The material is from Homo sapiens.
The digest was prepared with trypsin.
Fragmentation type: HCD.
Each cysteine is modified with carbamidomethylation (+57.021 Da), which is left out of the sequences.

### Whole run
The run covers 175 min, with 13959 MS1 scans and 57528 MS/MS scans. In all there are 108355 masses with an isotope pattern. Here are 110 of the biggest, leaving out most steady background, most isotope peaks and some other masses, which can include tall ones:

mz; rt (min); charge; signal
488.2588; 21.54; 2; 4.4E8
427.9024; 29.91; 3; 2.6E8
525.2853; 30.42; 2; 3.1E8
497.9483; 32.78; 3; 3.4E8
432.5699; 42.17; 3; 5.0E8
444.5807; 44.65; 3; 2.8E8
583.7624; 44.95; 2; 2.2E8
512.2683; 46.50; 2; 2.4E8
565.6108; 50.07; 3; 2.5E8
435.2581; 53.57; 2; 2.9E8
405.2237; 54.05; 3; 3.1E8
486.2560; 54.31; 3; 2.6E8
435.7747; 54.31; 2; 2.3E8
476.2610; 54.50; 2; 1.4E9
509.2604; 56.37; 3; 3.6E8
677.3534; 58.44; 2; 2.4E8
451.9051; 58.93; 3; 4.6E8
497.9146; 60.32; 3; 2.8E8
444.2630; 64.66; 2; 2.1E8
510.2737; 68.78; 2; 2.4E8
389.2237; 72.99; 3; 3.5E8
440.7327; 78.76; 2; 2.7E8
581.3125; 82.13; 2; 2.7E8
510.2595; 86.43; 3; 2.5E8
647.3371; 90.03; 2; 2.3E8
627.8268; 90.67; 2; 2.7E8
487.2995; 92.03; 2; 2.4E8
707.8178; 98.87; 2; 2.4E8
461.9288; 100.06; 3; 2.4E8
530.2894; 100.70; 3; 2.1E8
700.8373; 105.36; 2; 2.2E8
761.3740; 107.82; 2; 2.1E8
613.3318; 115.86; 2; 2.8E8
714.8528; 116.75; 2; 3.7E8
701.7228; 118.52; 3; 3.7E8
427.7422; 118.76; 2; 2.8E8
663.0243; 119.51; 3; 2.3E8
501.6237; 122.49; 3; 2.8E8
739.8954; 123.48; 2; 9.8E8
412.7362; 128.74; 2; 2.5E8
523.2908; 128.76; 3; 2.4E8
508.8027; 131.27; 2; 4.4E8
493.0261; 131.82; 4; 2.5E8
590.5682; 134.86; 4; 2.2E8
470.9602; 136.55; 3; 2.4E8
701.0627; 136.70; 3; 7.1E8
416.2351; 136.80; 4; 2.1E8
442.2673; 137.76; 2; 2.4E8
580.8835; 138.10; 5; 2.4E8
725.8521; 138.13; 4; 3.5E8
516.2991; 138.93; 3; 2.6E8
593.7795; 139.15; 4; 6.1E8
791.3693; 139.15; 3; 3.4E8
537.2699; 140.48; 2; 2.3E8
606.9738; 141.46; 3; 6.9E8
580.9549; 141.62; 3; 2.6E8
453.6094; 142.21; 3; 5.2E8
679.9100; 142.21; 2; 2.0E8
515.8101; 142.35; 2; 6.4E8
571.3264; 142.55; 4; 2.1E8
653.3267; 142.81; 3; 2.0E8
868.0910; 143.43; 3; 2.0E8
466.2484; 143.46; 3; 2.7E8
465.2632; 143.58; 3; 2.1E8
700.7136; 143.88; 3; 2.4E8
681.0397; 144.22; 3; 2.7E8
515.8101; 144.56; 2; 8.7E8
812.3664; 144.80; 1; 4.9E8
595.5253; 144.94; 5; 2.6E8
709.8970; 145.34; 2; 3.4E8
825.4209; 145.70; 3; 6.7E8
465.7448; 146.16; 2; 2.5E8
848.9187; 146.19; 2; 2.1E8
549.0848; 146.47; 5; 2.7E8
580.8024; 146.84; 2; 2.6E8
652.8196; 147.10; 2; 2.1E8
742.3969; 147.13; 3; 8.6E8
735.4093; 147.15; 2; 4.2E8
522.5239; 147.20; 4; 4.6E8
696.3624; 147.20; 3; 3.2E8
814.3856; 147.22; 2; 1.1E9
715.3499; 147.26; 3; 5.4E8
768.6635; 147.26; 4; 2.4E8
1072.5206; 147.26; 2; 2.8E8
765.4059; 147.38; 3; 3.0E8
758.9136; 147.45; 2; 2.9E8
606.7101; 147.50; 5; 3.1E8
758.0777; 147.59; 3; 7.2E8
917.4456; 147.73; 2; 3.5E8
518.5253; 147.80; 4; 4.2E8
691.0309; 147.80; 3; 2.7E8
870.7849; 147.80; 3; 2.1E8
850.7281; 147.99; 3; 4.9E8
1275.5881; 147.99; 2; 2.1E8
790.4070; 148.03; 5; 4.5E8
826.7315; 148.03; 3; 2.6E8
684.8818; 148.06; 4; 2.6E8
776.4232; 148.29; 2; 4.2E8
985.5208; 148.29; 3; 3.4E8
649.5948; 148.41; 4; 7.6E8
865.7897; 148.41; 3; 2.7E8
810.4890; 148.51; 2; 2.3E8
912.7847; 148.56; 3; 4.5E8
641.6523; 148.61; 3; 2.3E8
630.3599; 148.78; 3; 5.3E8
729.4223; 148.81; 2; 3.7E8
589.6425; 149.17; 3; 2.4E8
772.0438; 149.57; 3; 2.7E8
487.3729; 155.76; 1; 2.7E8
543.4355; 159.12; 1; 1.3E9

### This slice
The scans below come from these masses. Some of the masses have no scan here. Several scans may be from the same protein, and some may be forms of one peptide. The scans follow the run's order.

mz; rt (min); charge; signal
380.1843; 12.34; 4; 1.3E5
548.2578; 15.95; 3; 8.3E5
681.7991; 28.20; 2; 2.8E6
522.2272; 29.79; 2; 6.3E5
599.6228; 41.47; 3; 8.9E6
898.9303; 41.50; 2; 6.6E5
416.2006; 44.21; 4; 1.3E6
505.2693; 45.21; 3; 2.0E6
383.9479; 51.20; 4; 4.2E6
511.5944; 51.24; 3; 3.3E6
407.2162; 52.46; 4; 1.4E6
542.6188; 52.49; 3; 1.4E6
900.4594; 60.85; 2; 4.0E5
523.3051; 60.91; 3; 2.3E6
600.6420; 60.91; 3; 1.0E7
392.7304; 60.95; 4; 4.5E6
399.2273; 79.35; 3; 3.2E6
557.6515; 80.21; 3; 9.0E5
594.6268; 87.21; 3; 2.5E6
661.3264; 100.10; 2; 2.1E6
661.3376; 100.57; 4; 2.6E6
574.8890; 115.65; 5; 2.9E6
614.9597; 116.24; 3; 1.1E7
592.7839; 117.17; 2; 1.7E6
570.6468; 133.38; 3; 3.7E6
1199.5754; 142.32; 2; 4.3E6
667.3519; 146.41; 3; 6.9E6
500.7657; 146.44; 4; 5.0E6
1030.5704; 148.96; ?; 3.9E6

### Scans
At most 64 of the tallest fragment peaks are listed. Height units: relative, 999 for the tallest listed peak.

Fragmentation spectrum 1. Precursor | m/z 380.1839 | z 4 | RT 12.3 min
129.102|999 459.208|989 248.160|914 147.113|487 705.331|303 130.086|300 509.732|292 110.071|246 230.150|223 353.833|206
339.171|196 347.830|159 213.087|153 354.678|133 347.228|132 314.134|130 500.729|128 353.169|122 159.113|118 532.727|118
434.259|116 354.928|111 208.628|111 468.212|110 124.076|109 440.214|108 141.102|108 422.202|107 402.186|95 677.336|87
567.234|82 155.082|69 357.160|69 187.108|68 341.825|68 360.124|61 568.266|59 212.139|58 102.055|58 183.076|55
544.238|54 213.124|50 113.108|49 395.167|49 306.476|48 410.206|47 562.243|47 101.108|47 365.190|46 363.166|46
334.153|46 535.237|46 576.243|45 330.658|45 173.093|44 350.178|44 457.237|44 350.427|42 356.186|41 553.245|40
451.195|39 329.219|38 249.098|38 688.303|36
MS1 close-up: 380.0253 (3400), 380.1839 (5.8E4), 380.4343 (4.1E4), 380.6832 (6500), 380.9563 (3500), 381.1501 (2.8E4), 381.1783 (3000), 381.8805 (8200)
Call: EAKEQHPDM[Oxidation]SVTK picked at isotope +2 (fairly confident); or EAKEQHP[Oxidation]DMSVTK picked at isotope +2 (doubtful)
Same sequence; the site is what is uncertain.
Annotation (first sequence): 147.11 = y1; 248.16 = y2; 347.23 = y3; 434.26 = y4; 468.21 = b8++; 129.10 = y1-H2O; 130.09 = y1-NH3; 230.15 = y2-H2O; 329.22 = y3-H2O; 208.63 = y4-H2O++; 183.08 = b2-H2O; 440.21 = b4-H2O; 568.27 = b5-H2O; 705.33 = b6-H2O; 353.17 = b6-H2O++; 402.19 = b7-NH3++; 459.21 = b8-H2O++; 532.73 = b9-H2O++; 576.24 = b10-H2O++; 102.06 = a1; 173.09 = a2; 159.11 = internal-SV-CO; 187.11 = internal-SV; 213.09 = internal-PD; 360.12 = internal-PDM[Oxidation]; 395.17 = internal-EQH; 457.24 = internal-AKEQ; 101.11 = imm(K); 110.07 = imm(H)

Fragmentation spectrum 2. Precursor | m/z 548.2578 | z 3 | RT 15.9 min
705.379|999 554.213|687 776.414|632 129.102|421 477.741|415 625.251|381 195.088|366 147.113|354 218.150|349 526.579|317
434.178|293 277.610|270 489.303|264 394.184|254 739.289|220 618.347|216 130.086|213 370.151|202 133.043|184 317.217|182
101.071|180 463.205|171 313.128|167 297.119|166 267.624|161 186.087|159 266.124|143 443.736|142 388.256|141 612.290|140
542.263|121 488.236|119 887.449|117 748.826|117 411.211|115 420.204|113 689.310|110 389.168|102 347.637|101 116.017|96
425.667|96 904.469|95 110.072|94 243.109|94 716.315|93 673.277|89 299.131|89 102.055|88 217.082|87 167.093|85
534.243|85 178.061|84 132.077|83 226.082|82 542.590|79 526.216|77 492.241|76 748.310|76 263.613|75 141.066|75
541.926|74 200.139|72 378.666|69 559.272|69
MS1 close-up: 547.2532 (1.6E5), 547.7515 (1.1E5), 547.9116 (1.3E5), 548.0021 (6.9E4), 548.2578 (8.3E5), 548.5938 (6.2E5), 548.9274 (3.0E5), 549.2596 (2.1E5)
Call: GHAGACANQASETAVAK (confident)
Annotation: 147.11 = y1; 218.15 = y2; 317.22 = y3; 388.26 = y4; 489.30 = y5; 618.35 = y6; 705.38 = y7; 776.41 = y8; 904.47 = y9; 195.09 = b2; 266.12 = b3; 394.18 = b5; 554.21 = b6; 277.61 = b6++; 625.25 = b7; 313.13 = b7++; 739.29 = b8; 370.15 = b8++; 434.18 = b9++; 748.83 = b16++; 129.10 = y1-H2O; 130.09 = y1-NH3; 200.14 = y2-H2O; 887.45 = y9-NH3; 443.74 = y9-H2O++; 425.67 = b9-NH3++; 167.09 = a2; 526.22 = a6; 186.09 = internal-AN; 217.08 = internal-SE; 243.11 = internal-NQ; 389.17 = internal-ASET; 101.07 = imm(Q); 102.06 = imm(E); 110.07 = imm(H); 133.04 = imm(C(cam))

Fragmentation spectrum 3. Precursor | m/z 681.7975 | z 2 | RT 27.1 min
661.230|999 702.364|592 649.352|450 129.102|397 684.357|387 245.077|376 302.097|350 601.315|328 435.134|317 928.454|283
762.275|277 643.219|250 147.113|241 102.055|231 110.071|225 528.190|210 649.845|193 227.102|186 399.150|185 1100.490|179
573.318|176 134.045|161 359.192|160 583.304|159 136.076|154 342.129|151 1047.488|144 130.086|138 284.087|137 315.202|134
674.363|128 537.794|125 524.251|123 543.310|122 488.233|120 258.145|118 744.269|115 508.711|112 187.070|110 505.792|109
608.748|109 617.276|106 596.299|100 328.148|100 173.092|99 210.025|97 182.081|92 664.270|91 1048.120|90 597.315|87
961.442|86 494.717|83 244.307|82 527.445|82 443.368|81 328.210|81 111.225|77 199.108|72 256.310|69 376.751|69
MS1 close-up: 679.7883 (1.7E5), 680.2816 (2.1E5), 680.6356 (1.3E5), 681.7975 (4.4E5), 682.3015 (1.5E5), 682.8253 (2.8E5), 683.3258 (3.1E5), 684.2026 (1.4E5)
Call: KETEITPEDGED (confident)
Annotation: 134.05 = y1; 435.13 = y4; 661.23 = y6; 762.28 = y7; 258.15 = b2; 359.19 = b3; 488.23 = b4; 601.32 = b5; 702.36 = b6; 928.45 = b8; 245.08 = y2-H2O; 302.10 = y3-H2O; 643.22 = y6-H2O; 744.27 = y7-H2O; 583.30 = b5-H2O; 684.36 = b6-H2O; 573.32 = a5; 187.07 = internal-GE; 199.11 = internal-TP; 227.10 = internal-PE; 328.15 = internal-TPE; 342.13 = internal-PED; 399.15 = internal-PEDG; 528.19 = internal-PEDGE; 102.06 = imm(E)

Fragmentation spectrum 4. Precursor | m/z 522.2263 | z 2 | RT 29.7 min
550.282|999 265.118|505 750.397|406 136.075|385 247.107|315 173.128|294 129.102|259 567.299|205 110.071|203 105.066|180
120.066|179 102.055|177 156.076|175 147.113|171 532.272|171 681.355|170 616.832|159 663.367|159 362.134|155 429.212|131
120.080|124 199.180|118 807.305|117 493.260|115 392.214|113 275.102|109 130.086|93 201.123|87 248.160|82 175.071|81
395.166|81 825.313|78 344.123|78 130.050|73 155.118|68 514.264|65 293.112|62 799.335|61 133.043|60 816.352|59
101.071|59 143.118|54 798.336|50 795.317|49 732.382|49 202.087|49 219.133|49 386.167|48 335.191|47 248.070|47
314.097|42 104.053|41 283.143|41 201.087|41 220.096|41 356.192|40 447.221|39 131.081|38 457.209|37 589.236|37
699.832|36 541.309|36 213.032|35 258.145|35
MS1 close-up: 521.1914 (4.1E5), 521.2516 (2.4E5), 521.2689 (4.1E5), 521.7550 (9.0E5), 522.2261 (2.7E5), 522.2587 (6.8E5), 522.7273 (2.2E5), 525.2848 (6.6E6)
Call: EQHPDMSVT (doubtful)
Annotation: 120.07 = y1; 219.13 = y2; 395.17 = b3; 825.31 = b7; 201.12 = y2-H2O; 589.24 = b5-H2O; 807.31 = b7-H2O; 102.06 = a1; 101.07 = imm(Q); 104.05 = imm(M); 110.07 = imm(H)

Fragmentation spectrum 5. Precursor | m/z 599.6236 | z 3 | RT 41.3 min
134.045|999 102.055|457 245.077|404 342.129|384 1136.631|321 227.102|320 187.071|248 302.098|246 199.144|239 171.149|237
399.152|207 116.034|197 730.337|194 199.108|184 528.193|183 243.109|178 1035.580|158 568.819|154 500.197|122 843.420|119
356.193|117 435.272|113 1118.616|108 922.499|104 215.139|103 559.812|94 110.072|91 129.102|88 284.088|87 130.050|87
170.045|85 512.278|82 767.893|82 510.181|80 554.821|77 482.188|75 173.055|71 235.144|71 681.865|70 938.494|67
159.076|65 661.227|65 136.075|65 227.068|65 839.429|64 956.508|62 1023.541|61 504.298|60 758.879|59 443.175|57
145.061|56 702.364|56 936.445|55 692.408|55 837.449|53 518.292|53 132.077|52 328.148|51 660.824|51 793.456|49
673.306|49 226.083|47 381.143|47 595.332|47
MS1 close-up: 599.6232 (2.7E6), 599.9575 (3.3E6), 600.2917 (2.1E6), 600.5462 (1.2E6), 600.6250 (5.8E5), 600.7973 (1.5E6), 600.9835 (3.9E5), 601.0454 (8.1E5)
Relative to scan 3, the neutral mass is about 434.27 Da heavier. Recurring here: scan 3's y1 and y6. Moved by the same mass: that scan's b2 to 692.41 (b6 here), b3 to 793.46 (b7 here), b4 to 922.50 (b8 here), b5 to 1035.58 (b9 here), b6 to 1136.63 (b10 here).
Call: VVVHKETEITPEDGED (confident)
Annotation: 134.05 = y1; 661.23 = y6; 199.14 = b2; 435.27 = b4; 692.41 = b6; 793.46 = b7; 922.50 = b8; 1035.58 = b9; 518.29 = b9++; 1136.63 = b10; 568.82 = b10++; 681.87 = b12++; 767.89 = b14++; 116.03 = y1-H2O; 245.08 = y2-H2O; 302.10 = y3-H2O; 1118.62 = b10-H2O; 559.81 = b10-H2O++; 758.88 = b14-H2O++; 171.15 = a2; 145.06 = internal-DG-CO; 159.08 = internal-GE-CO; 173.06 = internal-DG; 187.07 = internal-GE; 199.11 = internal-TP; 215.14 = internal-IT; 227.10 = internal-PE; 328.15 = internal-TPE; 342.13 = internal-PED; 399.15 = internal-PEDG; 443.18 = internal-TPED; 528.19 = internal-PEDGE; 102.06 = imm(E); 110.07 = imm(H)

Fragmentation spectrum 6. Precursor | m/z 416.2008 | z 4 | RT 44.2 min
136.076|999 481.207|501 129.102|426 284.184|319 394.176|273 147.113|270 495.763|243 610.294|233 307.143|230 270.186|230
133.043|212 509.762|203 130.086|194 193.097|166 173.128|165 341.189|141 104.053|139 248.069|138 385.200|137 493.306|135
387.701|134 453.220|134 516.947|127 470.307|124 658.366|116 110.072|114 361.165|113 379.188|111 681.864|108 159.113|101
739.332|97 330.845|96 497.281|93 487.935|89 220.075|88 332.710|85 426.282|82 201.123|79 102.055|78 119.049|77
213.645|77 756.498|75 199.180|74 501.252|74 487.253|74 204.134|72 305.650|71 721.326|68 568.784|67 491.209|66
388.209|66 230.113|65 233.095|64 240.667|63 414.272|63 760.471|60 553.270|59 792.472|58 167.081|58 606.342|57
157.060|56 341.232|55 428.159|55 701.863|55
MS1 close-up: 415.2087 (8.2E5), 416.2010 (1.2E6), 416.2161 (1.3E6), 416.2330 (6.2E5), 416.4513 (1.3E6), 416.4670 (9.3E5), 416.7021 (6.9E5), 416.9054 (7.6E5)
Call: CSIKERMLYSSCK (confident)
Annotation: 147.11 = y1; 307.14 = y2; 394.18 = y3; 481.21 = y4; 501.25 = y12+++; 248.07 = b2; 387.70 = b6++; 453.22 = b7++; 509.76 = b8++; 129.10 = y1-H2O; 130.09 = y1-NH3; 133.04 = a1; 220.08 = a2; 173.13 = internal-SI-CO; 201.12 = internal-SI; 102.06 = imm(E); 104.05 = imm(M); 136.08 = imm(Y)
Likely also present: LLRSPPQMEGPDHGK, charge 4, m/z 416.22; its peaks: 204.13 = y2; 470.31 = b4; 553.27 = y5; 610.29 = y6; 739.33 = y7; 792.47 = b7

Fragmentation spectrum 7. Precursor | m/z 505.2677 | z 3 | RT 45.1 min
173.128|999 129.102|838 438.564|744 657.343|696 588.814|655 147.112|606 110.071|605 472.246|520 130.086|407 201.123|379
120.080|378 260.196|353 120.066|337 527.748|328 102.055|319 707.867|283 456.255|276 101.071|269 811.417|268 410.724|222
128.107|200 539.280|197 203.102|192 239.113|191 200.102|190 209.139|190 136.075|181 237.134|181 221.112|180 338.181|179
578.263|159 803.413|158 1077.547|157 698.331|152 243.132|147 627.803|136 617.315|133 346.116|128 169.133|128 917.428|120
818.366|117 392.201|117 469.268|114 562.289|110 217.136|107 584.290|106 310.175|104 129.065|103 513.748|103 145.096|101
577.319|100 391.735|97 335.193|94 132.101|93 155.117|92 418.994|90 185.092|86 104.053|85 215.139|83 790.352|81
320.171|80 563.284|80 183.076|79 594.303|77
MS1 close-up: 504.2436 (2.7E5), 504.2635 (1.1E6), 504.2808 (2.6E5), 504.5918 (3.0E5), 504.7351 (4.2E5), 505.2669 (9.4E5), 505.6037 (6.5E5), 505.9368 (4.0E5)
Call: VTHVMIRCQELK (fairly confident)
Annotation: 147.11 = y1; 260.20 = y2; 1077.55 = y8; 539.28 = y8++; 588.81 = y9++; 657.34 = y10++; 438.56 = y10+++; 707.87 = y11++; 472.25 = y11+++; 201.12 = b2; 338.18 = b3; 563.28 = b9++; 627.80 = b10++; 129.10 = y1-H2O; 130.09 = y1-NH3; 320.17 = b3-H2O; 410.72 = b7-NH3++; 173.13 = a2; 209.14 = internal-HV-CO; 215.14 = internal-EL-CO; 237.13 = internal-HV; 239.11 = internal-TH; 243.13 = internal-EL; 101.07 = imm(Q); 102.06 = imm(E); 104.05 = imm(M); 110.07 = imm(H)

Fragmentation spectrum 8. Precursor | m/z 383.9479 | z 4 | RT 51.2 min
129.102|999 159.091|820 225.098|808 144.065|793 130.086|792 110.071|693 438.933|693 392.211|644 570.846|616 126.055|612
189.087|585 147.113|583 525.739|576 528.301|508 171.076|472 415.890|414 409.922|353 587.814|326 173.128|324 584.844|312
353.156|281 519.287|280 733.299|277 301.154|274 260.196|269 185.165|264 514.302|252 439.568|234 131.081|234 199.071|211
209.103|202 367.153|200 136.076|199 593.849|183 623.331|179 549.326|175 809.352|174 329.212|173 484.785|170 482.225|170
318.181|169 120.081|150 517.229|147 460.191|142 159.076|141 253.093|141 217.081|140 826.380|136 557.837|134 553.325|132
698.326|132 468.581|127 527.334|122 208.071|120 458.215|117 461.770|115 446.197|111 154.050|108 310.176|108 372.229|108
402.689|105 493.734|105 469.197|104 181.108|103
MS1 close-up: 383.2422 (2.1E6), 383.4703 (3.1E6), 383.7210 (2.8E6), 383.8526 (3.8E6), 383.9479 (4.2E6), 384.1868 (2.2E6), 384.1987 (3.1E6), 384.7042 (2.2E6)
Call: ESAAHDYTLRELK (confident)
Annotation: 147.11 = y1; 260.20 = y2; 461.77 = y7++; 519.29 = y8++; 587.81 = y9++; 392.21 = y9+++; 623.33 = y10++; 415.89 = y10+++; 439.57 = y11+++; 468.58 = y12+++; 217.08 = b2; 129.10 = y1-H2O; 130.09 = y1-NH3; 527.33 = y4-H2O; 199.07 = b2-H2O; 189.09 = a2; 110.07 = imm(H); 136.08 = imm(Y)

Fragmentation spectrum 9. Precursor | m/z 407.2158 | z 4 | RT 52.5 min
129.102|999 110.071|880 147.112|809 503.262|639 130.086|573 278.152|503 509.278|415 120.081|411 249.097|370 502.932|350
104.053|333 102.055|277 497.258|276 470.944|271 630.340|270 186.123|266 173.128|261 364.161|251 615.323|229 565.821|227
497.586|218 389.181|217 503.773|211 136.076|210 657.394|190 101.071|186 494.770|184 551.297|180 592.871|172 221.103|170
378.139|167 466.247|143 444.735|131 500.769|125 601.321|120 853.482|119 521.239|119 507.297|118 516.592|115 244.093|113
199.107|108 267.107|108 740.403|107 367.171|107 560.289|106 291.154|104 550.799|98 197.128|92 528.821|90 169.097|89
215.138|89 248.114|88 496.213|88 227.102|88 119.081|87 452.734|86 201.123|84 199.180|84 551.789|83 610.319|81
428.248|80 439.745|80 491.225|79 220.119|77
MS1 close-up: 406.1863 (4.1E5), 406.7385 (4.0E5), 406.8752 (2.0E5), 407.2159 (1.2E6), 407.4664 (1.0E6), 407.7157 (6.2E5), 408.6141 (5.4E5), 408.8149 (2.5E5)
Call: TQHEILRQVNEMK (confident)
Annotation: 147.11 = y1; 278.15 = y2; 521.24 = y4; 452.73 = y7++; 509.28 = y8++; 565.82 = y9++; 630.34 = y10++; 466.25 = y11+++; 367.17 = b3; 496.21 = b4; 439.75 = b7++; 503.77 = b8++; 129.10 = y1-H2O; 130.09 = y1-NH3; 389.18 = y3-H2O; 500.77 = y8-NH3++; 494.77 = b8-H2O++; 601.32 = b10-H2O++; 101.07 = imm(Q); 102.06 = imm(E); 104.05 = imm(M); 110.07 = imm(H)

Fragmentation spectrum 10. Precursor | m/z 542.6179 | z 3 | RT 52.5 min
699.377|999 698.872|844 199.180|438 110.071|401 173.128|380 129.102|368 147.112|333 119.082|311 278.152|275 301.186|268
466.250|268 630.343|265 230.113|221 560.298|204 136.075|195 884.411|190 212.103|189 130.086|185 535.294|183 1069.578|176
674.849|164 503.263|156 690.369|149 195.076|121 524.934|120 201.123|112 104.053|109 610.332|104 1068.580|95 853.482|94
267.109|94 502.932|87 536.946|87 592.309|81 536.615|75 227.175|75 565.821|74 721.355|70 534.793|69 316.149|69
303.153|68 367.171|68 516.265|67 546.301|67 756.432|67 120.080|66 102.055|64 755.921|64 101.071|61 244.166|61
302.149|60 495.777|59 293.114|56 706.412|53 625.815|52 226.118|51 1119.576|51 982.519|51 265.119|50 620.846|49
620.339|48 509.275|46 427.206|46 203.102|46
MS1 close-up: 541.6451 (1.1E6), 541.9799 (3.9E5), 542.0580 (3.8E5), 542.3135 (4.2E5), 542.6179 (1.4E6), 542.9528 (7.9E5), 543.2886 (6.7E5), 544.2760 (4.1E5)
Same neutral mass as scan 9, at another charge and at about the same time. The peaks in common include that scan's b3, y1, y2, y8++, y9++, y10++ and y11+++.
Call: TQHEILRQVNEMK (confident)
Annotation: 147.11 = y1; 278.15 = y2; 509.28 = y8++; 565.82 = y9++; 630.34 = y10++; 698.87 = y11++; 466.25 = y11+++; 230.11 = b2; 367.17 = b3; 610.33 = b10++; 674.85 = b11++; 129.10 = y1-H2O; 130.09 = y1-NH3; 212.10 = b2-H2O; 536.62 = precursor-H2O+++; 536.95 = precursor-NH3+++; 101.07 = imm(Q); 102.06 = imm(E); 104.05 = imm(M); 110.07 = imm(H); 699.38 = y11++ 13C

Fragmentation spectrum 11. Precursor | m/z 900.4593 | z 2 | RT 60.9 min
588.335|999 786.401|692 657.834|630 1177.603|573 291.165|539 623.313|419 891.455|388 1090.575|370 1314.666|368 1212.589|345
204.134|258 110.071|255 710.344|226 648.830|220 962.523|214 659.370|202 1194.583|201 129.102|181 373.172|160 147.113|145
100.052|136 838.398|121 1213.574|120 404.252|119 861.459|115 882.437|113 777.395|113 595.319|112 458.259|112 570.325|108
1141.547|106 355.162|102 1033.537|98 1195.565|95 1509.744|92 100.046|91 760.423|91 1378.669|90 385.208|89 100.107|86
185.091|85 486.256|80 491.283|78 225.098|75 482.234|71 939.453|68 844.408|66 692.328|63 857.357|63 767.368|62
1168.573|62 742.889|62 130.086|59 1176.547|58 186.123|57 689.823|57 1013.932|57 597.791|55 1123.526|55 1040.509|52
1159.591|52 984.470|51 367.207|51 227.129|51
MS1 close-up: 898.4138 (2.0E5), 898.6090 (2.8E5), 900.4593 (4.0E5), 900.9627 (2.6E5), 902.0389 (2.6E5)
Call: LDSGIHSGATTTAPSLSGK (confident)
Annotation: 147.11 = y1; 204.13 = y2; 291.17 = y3; 404.25 = y4; 491.28 = y5; 588.34 = y6; 659.37 = y7; 760.42 = y8; 861.46 = y9; 962.52 = y10; 1033.54 = y11; 1090.58 = y12; 1177.60 = y13; 1314.67 = y14; 657.83 = y14++; 742.89 = y16++; 786.40 = y17++; 373.17 = b4; 486.26 = b5; 623.31 = b6; 710.34 = b7; 767.37 = b8; 838.40 = b9; 939.45 = b10; 1040.51 = b11; 1141.55 = b12; 1212.59 = b13; 1509.74 = b16; 129.10 = y1-H2O; 130.09 = y1-NH3; 186.12 = y2-H2O; 570.33 = y6-H2O; 1159.59 = y13-H2O; 648.83 = y14-H2O++; 777.40 = y17-H2O++; 355.16 = b4-H2O; 692.33 = b7-H2O; 1123.53 = b12-H2O; 1194.58 = b13-H2O; 597.79 = b13-H2O++; 1378.67 = b15-H2O; 689.82 = b15-H2O++; 458.26 = a5; 595.32 = a6; 891.46 = precursor-H2O++; 185.09 = internal-PS; 225.10 = internal-HS; 385.21 = internal-PSLS; 110.07 = imm(H)

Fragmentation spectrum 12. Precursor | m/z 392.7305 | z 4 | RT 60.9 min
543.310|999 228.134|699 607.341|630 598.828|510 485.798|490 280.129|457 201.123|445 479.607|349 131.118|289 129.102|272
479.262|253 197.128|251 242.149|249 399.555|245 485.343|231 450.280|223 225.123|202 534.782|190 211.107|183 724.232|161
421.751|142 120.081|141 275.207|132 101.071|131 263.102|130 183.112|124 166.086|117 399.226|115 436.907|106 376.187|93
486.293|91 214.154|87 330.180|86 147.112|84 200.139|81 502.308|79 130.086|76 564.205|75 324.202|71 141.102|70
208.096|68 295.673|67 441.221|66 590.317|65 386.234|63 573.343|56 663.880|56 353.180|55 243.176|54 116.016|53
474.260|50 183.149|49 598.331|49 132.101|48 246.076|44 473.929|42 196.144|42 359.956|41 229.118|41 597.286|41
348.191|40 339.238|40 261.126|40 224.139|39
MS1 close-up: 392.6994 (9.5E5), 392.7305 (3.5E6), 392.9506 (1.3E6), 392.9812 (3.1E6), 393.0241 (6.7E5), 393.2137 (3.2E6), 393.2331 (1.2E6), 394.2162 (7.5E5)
Call: IQLQDAGRIAAQRK (confident)
Annotation: 147.11 = y1; 502.31 = y4; 573.34 = y5; 450.28 = y8++; 485.80 = y9++; 324.20 = y9+++; 543.31 = y10++; 607.34 = y11++; 663.88 = y12++; 242.15 = b2; 129.10 = y1-H2O; 130.09 = y1-NH3; 598.83 = y11-NH3++; 224.14 = b2-H2O; 225.12 = b2-NH3; 214.15 = a2; 101.07 = imm(Q)

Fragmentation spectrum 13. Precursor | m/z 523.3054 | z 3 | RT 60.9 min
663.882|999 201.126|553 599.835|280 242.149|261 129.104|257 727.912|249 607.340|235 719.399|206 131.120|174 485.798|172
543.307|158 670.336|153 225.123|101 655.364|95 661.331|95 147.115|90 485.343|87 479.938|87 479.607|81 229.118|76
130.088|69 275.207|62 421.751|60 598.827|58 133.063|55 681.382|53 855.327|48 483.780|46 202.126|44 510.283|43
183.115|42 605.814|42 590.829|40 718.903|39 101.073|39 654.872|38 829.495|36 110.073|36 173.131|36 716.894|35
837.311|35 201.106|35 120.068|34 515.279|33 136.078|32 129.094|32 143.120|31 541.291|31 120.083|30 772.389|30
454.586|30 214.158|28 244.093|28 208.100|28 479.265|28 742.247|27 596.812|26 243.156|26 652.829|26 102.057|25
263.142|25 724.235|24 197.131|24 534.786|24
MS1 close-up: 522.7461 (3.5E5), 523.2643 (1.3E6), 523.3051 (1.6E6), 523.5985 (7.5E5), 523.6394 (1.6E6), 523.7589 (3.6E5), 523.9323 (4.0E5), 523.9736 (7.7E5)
The same neutral mass as scan 12, in a different charge state and at about the same time. Shared peaks include that scan's b2, y9++, y10++, y11++ and y12++.
Call: IQLQDAGRIAAQRK (fairly confident)
Annotation: 485.80 = y9++; 543.31 = y10++; 607.34 = y11++; 663.88 = y12++; 727.91 = y13++; 242.15 = b2; 130.09 = y1-NH3; 598.83 = y11-NH3++; 654.87 = y12-H2O++; 655.36 = y12-NH3++; 718.90 = y13-H2O++; 719.40 = y13-NH3++; 225.12 = b2-NH3; 244.09 = internal-QD

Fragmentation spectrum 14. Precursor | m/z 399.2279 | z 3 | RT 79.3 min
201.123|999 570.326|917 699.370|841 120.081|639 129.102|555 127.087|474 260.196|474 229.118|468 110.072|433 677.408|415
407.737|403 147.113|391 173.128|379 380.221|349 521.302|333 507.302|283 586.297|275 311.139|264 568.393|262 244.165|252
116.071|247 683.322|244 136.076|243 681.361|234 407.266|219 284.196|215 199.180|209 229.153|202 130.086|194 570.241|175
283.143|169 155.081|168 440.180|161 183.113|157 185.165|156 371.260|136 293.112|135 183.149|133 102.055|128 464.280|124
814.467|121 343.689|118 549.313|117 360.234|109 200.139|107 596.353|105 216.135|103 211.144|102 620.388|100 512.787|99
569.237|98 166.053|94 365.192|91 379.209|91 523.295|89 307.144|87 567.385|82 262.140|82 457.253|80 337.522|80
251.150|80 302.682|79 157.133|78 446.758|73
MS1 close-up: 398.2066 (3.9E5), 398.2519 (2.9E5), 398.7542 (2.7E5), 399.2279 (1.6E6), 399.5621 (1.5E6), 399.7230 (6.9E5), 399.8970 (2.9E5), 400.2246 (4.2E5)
Call: GPNLHGLFGRK (confident)
Annotation: 147.11 = y1; 360.23 = y3; 507.30 = y4; 620.39 = y5; 677.41 = y6; 814.47 = y7; 407.74 = y7++; 464.28 = y8++; 521.30 = y9++; 380.22 = y10+++; 155.08 = b2; 129.10 = y1-H2O; 130.09 = y1-NH3; 512.79 = y9-NH3++; 127.09 = a2; 365.19 = internal-NLH; 110.07 = imm(H); 120.08 = imm(F)

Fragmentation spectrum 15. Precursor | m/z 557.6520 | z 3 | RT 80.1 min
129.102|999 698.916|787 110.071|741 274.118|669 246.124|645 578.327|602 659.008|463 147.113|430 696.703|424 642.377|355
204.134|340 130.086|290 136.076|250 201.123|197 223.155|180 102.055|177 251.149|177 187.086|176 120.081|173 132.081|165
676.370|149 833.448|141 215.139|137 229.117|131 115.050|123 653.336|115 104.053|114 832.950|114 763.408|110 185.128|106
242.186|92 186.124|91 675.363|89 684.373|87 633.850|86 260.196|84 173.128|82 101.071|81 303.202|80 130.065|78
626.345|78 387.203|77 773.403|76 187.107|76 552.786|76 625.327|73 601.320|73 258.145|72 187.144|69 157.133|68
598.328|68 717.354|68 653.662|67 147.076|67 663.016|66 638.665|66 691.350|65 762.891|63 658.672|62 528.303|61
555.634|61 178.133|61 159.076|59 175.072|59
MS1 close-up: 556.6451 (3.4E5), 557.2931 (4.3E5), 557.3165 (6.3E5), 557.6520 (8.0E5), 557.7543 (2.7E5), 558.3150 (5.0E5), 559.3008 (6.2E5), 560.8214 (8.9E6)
Call: SWLKPRLGQEATVGK picked at isotope +1 (confident)
Annotation: 147.11 = y1; 204.13 = y2; 303.20 = y3; 578.33 = y11++; 642.38 = y12++; 698.92 = y13++; 528.30 = y14+++; 274.12 = b2; 387.20 = b3; 598.33 = b10++; 633.85 = b11++; 684.37 = b12++; 129.10 = y1-H2O; 130.09 = y1-NH3; 186.12 = y2-H2O; 187.11 = y2-NH3; 675.36 = b12-H2O++; 246.12 = a2; 258.15 = internal-TVG; 101.07 = imm(Q); 102.06 = imm(E)

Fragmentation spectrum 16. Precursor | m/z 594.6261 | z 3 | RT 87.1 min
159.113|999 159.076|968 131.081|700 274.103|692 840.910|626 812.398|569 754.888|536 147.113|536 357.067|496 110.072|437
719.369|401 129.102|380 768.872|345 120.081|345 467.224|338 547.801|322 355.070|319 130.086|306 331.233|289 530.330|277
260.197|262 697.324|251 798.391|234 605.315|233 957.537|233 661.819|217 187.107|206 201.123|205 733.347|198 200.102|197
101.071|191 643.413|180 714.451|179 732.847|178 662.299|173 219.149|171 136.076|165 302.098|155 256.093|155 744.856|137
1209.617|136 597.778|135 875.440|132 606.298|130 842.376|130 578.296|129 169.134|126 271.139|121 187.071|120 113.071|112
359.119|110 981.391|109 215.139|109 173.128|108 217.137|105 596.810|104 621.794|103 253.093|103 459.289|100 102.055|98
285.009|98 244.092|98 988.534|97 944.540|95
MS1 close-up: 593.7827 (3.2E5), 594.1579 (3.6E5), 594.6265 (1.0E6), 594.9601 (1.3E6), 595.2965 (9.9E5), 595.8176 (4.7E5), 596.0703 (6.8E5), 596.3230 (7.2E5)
Call: TGDADIDHDQALAQAIK (confident)
Annotation: 147.11 = y1; 260.20 = y2; 331.23 = y3; 459.29 = y4; 530.33 = y5; 643.41 = y6; 714.45 = y7; 957.54 = y9; 547.80 = y10++; 1209.62 = y11; 605.32 = y11++; 719.37 = y13++; 754.89 = y14++; 812.40 = y15++; 840.91 = y16++; 159.08 = b2; 274.10 = b3; 662.30 = b13++; 129.10 = y1-H2O; 130.09 = y1-NH3; 256.09 = b3-H2O; 131.08 = a2; 187.07 = internal-DA; 200.10 = internal-QA; 244.09 = internal-DQ; 253.09 = internal-DH; 271.14 = internal-AQA; 302.10 = internal-DAD; 359.12 = internal-GDAD; 101.07 = imm(Q); 110.07 = imm(H)

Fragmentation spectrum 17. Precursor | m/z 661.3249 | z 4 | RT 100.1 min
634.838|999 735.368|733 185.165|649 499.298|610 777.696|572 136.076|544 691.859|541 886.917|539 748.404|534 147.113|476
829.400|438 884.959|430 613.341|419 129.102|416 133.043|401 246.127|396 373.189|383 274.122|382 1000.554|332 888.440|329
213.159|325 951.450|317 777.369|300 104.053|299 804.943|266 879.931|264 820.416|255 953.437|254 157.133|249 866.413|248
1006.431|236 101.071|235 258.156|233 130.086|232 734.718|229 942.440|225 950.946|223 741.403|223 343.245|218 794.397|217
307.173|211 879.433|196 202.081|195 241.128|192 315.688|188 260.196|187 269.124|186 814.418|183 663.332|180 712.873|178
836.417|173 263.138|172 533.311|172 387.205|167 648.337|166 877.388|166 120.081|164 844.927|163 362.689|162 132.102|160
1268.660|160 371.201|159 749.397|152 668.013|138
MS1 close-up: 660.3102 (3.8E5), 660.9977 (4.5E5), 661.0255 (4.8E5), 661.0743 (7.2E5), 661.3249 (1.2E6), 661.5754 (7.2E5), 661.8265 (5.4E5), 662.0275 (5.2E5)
Call: TRLQNQQN[Deamidated]GQRVYTSMSDCLIK picked at isotope +1 (fairly confident)
Annotation: 147.11 = y1; 260.20 = y2; 533.31 = y4; 648.34 = y5; 735.37 = y6; 866.41 = y7; 953.44 = y8; 829.40 = y14++; 886.92 = y15++; 950.95 = y16++; 258.16 = b2; 499.30 = b4; 613.34 = b5; 307.17 = b5++; 741.40 = b6; 371.20 = b6++; 663.33 = b11++; 712.87 = b12++; 794.40 = b13++; 844.93 = b14++; 888.44 = b15++; 129.10 = y1-H2O; 130.09 = y1-NH3; 942.44 = y16-NH3++; 241.13 = b2-NH3; 362.69 = b6-NH3++; 836.42 = b14-NH3++; 879.43 = b15-H2O++; 879.93 = b15-NH3++; 343.25 = a3; 246.13 = internal-CL-CO; 263.14 = internal-VY; 274.12 = internal-CL; 387.21 = internal-CLI; 101.07 = imm(Q); 104.05 = imm(M); 133.04 = imm(C(cam)); 136.08 = imm(Y); 951.45 = y16++ 13C

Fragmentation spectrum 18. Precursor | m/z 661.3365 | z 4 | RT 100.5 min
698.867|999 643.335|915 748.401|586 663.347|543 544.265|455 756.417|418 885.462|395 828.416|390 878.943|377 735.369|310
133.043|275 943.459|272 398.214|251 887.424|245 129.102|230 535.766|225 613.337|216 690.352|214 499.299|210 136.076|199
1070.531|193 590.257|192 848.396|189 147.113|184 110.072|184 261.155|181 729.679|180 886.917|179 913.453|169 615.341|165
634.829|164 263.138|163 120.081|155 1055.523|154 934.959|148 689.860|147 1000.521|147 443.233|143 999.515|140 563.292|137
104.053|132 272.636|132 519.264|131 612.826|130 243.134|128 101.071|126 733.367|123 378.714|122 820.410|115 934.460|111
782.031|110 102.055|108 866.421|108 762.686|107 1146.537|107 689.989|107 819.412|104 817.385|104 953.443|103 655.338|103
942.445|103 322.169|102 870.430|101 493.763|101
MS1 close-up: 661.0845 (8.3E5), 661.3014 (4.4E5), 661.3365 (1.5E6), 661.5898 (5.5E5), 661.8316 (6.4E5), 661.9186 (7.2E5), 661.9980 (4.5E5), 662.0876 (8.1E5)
Call: RQMQVLETCVATVGRVSNVDHNK picked at isotope +1 (fairly confident)
Annotation: 147.11 = y1; 261.16 = y2; 398.21 = y3; 563.29 = y10++; 612.83 = y11++; 663.35 = y12++; 698.87 = y13++; 748.40 = y14++; 828.42 = y15++; 878.94 = y16++; 943.46 = y17++; 544.27 = b4; 272.64 = b4++; 643.34 = b5; 322.17 = b5++; 756.42 = b6; 378.71 = b6++; 885.46 = b7; 443.23 = b7++; 493.76 = b8++; 1146.54 = b9; 129.10 = y1-H2O; 689.86 = y13-H2O++; 690.35 = y13-NH3++; 819.41 = y15-H2O++; 870.43 = y16-NH3++; 934.46 = y17-H2O++; 615.34 = a5; 243.13 = internal-LE; 101.07 = imm(Q); 102.06 = imm(E); 104.05 = imm(M); 110.07 = imm(H); 133.04 = imm(C(cam)); 934.96 = y17-H2O++ 13C

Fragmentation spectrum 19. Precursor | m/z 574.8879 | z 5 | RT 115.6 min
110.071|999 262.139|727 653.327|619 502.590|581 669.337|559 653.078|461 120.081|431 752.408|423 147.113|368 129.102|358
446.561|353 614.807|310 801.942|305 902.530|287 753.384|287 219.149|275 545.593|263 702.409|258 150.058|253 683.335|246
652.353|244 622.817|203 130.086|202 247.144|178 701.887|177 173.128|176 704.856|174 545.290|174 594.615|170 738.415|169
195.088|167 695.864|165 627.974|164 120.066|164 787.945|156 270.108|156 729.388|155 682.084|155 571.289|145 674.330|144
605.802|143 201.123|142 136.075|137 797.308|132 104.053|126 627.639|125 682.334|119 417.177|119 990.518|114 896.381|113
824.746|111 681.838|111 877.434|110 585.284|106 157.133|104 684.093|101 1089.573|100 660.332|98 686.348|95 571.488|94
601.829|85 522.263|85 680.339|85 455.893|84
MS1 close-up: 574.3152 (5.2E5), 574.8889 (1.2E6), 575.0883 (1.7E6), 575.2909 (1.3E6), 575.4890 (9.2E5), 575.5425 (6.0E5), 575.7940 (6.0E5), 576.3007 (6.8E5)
Call: HGSFLVRESQSHPGDFVLSVRTGDDK (fairly confident)
Annotation: 147.11 = y1; 262.14 = y2; 877.43 = y8; 990.52 = y9; 704.86 = y13++; 753.38 = y14++; 502.59 = y14+++; 195.09 = b2; 571.29 = b10++; 614.81 = b11++; 683.34 = b12++; 455.89 = b12+++; 545.59 = b15+++; 594.62 = b16+++; 627.64 = b17+++; 129.10 = y1-H2O; 130.09 = y1-NH3; 605.80 = b11-H2O++; 674.33 = b12-H2O++; 571.49 = precursor-NH3^5; 173.13 = internal-LS-CO; 201.12 = internal-LS; 219.15 = internal-FV-CO; 247.14 = internal-FV; 270.11 = internal-PGD; 417.18 = internal-PGDF; 110.07 = imm(H); 120.08 = imm(F); 627.97 = b17+++ 13C

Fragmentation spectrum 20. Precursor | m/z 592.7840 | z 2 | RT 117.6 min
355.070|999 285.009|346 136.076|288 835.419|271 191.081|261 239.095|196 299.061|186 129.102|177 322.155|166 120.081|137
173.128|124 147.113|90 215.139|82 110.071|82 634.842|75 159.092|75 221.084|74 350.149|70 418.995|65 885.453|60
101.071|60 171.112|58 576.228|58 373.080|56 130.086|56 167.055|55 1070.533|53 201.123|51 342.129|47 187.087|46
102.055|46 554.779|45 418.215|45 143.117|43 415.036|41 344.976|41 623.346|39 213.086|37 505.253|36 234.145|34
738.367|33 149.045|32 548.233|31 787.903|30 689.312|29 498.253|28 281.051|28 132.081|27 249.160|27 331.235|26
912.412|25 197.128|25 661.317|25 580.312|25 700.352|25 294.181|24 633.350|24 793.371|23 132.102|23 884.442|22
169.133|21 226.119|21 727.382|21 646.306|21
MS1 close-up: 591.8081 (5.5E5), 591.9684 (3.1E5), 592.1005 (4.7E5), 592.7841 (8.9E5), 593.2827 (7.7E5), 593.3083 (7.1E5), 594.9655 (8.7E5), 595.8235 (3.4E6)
Call: YWPDEYALK (confident)
Annotation: 147.11 = y1; 331.24 = y3; 623.35 = y5; 738.37 = y6; 835.42 = y7; 418.22 = y7++; 350.15 = b2; 129.10 = y1-H2O; 130.09 = y1-NH3; 322.16 = a2; 342.13 = internal-PDE; 576.23 = internal-PDEYA; 689.31 = internal-PDEYAL; 102.06 = imm(E); 136.08 = imm(Y); 159.09 = imm(W)

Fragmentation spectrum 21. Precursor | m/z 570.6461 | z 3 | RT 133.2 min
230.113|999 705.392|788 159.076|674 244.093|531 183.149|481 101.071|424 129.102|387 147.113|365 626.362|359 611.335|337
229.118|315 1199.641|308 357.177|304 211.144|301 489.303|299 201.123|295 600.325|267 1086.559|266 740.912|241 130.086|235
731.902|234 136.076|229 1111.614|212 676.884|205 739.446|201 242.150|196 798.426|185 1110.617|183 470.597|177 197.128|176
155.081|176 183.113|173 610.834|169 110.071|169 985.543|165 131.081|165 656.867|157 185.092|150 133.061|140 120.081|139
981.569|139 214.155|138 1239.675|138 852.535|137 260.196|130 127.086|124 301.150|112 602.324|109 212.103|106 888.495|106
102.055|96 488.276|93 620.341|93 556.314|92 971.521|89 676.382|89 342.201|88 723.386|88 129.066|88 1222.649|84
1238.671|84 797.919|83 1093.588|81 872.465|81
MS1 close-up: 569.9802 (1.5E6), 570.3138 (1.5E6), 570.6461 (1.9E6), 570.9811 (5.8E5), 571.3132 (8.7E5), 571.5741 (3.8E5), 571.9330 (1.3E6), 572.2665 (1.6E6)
Call: TGAAPIIDVVRSGYYK (confident)
Annotation: 147.11 = y1; 872.47 = y7; 1086.56 = y9; 1199.64 = y10; 600.33 = y10++; 656.87 = y11++; 705.39 = y12++; 740.91 = y13++; 159.08 = b2; 230.11 = b3; 301.15 = b4; 129.10 = y1-H2O; 130.09 = y1-NH3; 731.90 = y13-H2O++; 212.10 = b3-H2O; 610.83 = b13-NH3++; 131.08 = a2; 342.20 = internal-IID; 136.08 = imm(Y)

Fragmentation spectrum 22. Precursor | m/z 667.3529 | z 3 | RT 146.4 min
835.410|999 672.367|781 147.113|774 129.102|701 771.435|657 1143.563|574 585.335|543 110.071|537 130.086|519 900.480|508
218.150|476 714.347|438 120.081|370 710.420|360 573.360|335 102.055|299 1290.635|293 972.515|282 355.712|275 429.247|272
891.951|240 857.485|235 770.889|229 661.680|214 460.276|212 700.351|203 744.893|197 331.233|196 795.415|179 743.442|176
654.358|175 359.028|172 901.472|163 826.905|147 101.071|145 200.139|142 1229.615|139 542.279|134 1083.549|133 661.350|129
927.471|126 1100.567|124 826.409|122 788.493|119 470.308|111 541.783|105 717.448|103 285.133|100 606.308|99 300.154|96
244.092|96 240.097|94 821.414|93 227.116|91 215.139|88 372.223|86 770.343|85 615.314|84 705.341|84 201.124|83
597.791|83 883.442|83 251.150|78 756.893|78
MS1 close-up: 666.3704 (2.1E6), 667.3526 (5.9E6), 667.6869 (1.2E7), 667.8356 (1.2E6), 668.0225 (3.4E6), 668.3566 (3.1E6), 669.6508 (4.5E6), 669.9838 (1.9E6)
Call: SRLLDSVEQDFHLEIAK (confident)
Annotation: 147.11 = y1; 218.15 = y2; 331.23 = y3; 460.28 = y4; 573.36 = y5; 710.42 = y6; 355.71 = y6++; 857.49 = y7; 429.25 = y7++; 972.52 = y8; 1100.57 = y9; 1229.62 = y10; 615.31 = y10++; 470.31 = b4; 585.34 = b5; 672.37 = b6; 771.44 = b7; 900.48 = b8; 1143.56 = b10; 1290.64 = b11; 714.35 = b12++; 770.89 = b13++; 835.41 = b14++; 891.95 = b15++; 927.47 = b16++; 129.10 = y1-H2O; 130.09 = y1-NH3; 200.14 = y2-H2O; 201.12 = y2-NH3; 1083.55 = y9-NH3; 541.78 = y9-H2O++; 542.28 = y9-NH3++; 606.31 = y10-H2O++; 227.12 = b2-NH3; 654.36 = b6-H2O; 705.34 = b12-H2O++; 826.41 = b14-H2O++; 826.91 = b14-NH3++; 743.44 = a7; 661.35 = precursor-H2O+++; 661.68 = precursor-NH3+++; 244.09 = internal-QD; 251.15 = internal-HL; 285.13 = internal-FH; 101.07 = imm(Q); 102.06 = imm(E); 110.07 = imm(H); 120.08 = imm(F)

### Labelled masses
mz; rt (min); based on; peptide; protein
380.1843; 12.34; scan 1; EAKEQHPDM[Oxidation]SVTK picked at isotope +2 (site uncertain); EPB41L3 (or a close relative)
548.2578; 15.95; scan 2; GHAGACANQASETAVAK; ACLY
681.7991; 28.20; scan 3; KETEITPEDGED; EPB41L3
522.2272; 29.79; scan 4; EQHPDMSVT (only a guess); EPB41L3 (or a close relative), if the peptide is right
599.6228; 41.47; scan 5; VVVHKETEITPEDGED; EPB41L3
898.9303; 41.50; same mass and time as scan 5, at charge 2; VVVHKETEITPEDGED; EPB41L3
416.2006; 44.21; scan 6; CSIKERMLYSSCK; TWF2
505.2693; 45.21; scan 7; VTHVMIRCQELK; PTPN11
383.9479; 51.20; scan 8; ESAAHDYTLRELK; PTPN11
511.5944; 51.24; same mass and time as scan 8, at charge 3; ESAAHDYTLRELK; PTPN11
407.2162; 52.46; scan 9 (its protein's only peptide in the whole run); TQHEILRQVNEMK; LMAN1 (rests on one peptide)
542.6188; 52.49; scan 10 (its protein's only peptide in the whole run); TQHEILRQVNEMK; LMAN1 (rests on one peptide)
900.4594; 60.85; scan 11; LDSGIHSGATTTAPSLSGK; CTNNB1
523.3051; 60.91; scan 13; IQLQDAGRIAAQRK; SLC25A22
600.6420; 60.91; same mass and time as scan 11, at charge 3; LDSGIHSGATTTAPSLSGK; CTNNB1
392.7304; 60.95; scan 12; IQLQDAGRIAAQRK; SLC25A22
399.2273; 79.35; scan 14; GPNLHGLFGRK; CYCS
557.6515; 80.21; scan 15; SWLKPRLGQEATVGK picked at isotope +1; ACLY
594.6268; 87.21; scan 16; TGDADIDHDQALAQAIK; EPB41L3
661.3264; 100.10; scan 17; TRLQNQQN[Deamidated]GQRVYTSMSDCLIK picked at isotope +1; SLC25A22
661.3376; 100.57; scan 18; RQMQVLETCVATVGRVSNVDHNK picked at isotope +1; -
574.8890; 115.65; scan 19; HGSFLVRESQSHPGDFVLSVRTGDDK; PTPN11
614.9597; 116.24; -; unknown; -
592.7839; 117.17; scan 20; YWPDEYALK; PTPN11
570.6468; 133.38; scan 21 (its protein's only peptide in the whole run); TGAAPIIDVVRSGYYK; RPL27A (rests on one peptide)
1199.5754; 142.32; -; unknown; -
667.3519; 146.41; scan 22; SRLLDSVEQDFHLEIAK; TWF2
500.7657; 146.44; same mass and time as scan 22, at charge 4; SRLLDSVEQDFHLEIAK; TWF2
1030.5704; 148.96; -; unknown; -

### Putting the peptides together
- Scans 1, 3, 5 and 16: 4 peptides of Band 4.1-like protein 3 (EPB41L3, Q9Y2J2). These scans cover residues 1042-1087 of its 1087 residues. 1 of the peptides could also come from a close relative. Scan 4 may belong here too.
- Scans 2 and 15: 2 peptides of ATP-citrate synthase (ACLY, P53396). These scans cover residues 83-97 and 759-775 of its 1101 residues.
- Scans 6 and 22: 2 peptides of Twinfilin-2 (TWF2, Q6IBS0). These scans cover residues 264-293 of its 349 residues.
- Scans 7, 8, 19 and 20: 4 peptides of Tyrosine-protein phosphatase non-receptor type 11 (PTPN11, Q06124). These scans cover residues 132-157, 167-178, 370-378 and 390-402 of its 593 residues.
- Scans 12, 13 and 17: 2 peptides of Mitochondrial glutamate carrier 1 (SLC25A22, Q9H936). These scans cover residues 34-55 and 129-142 of its 323 residues.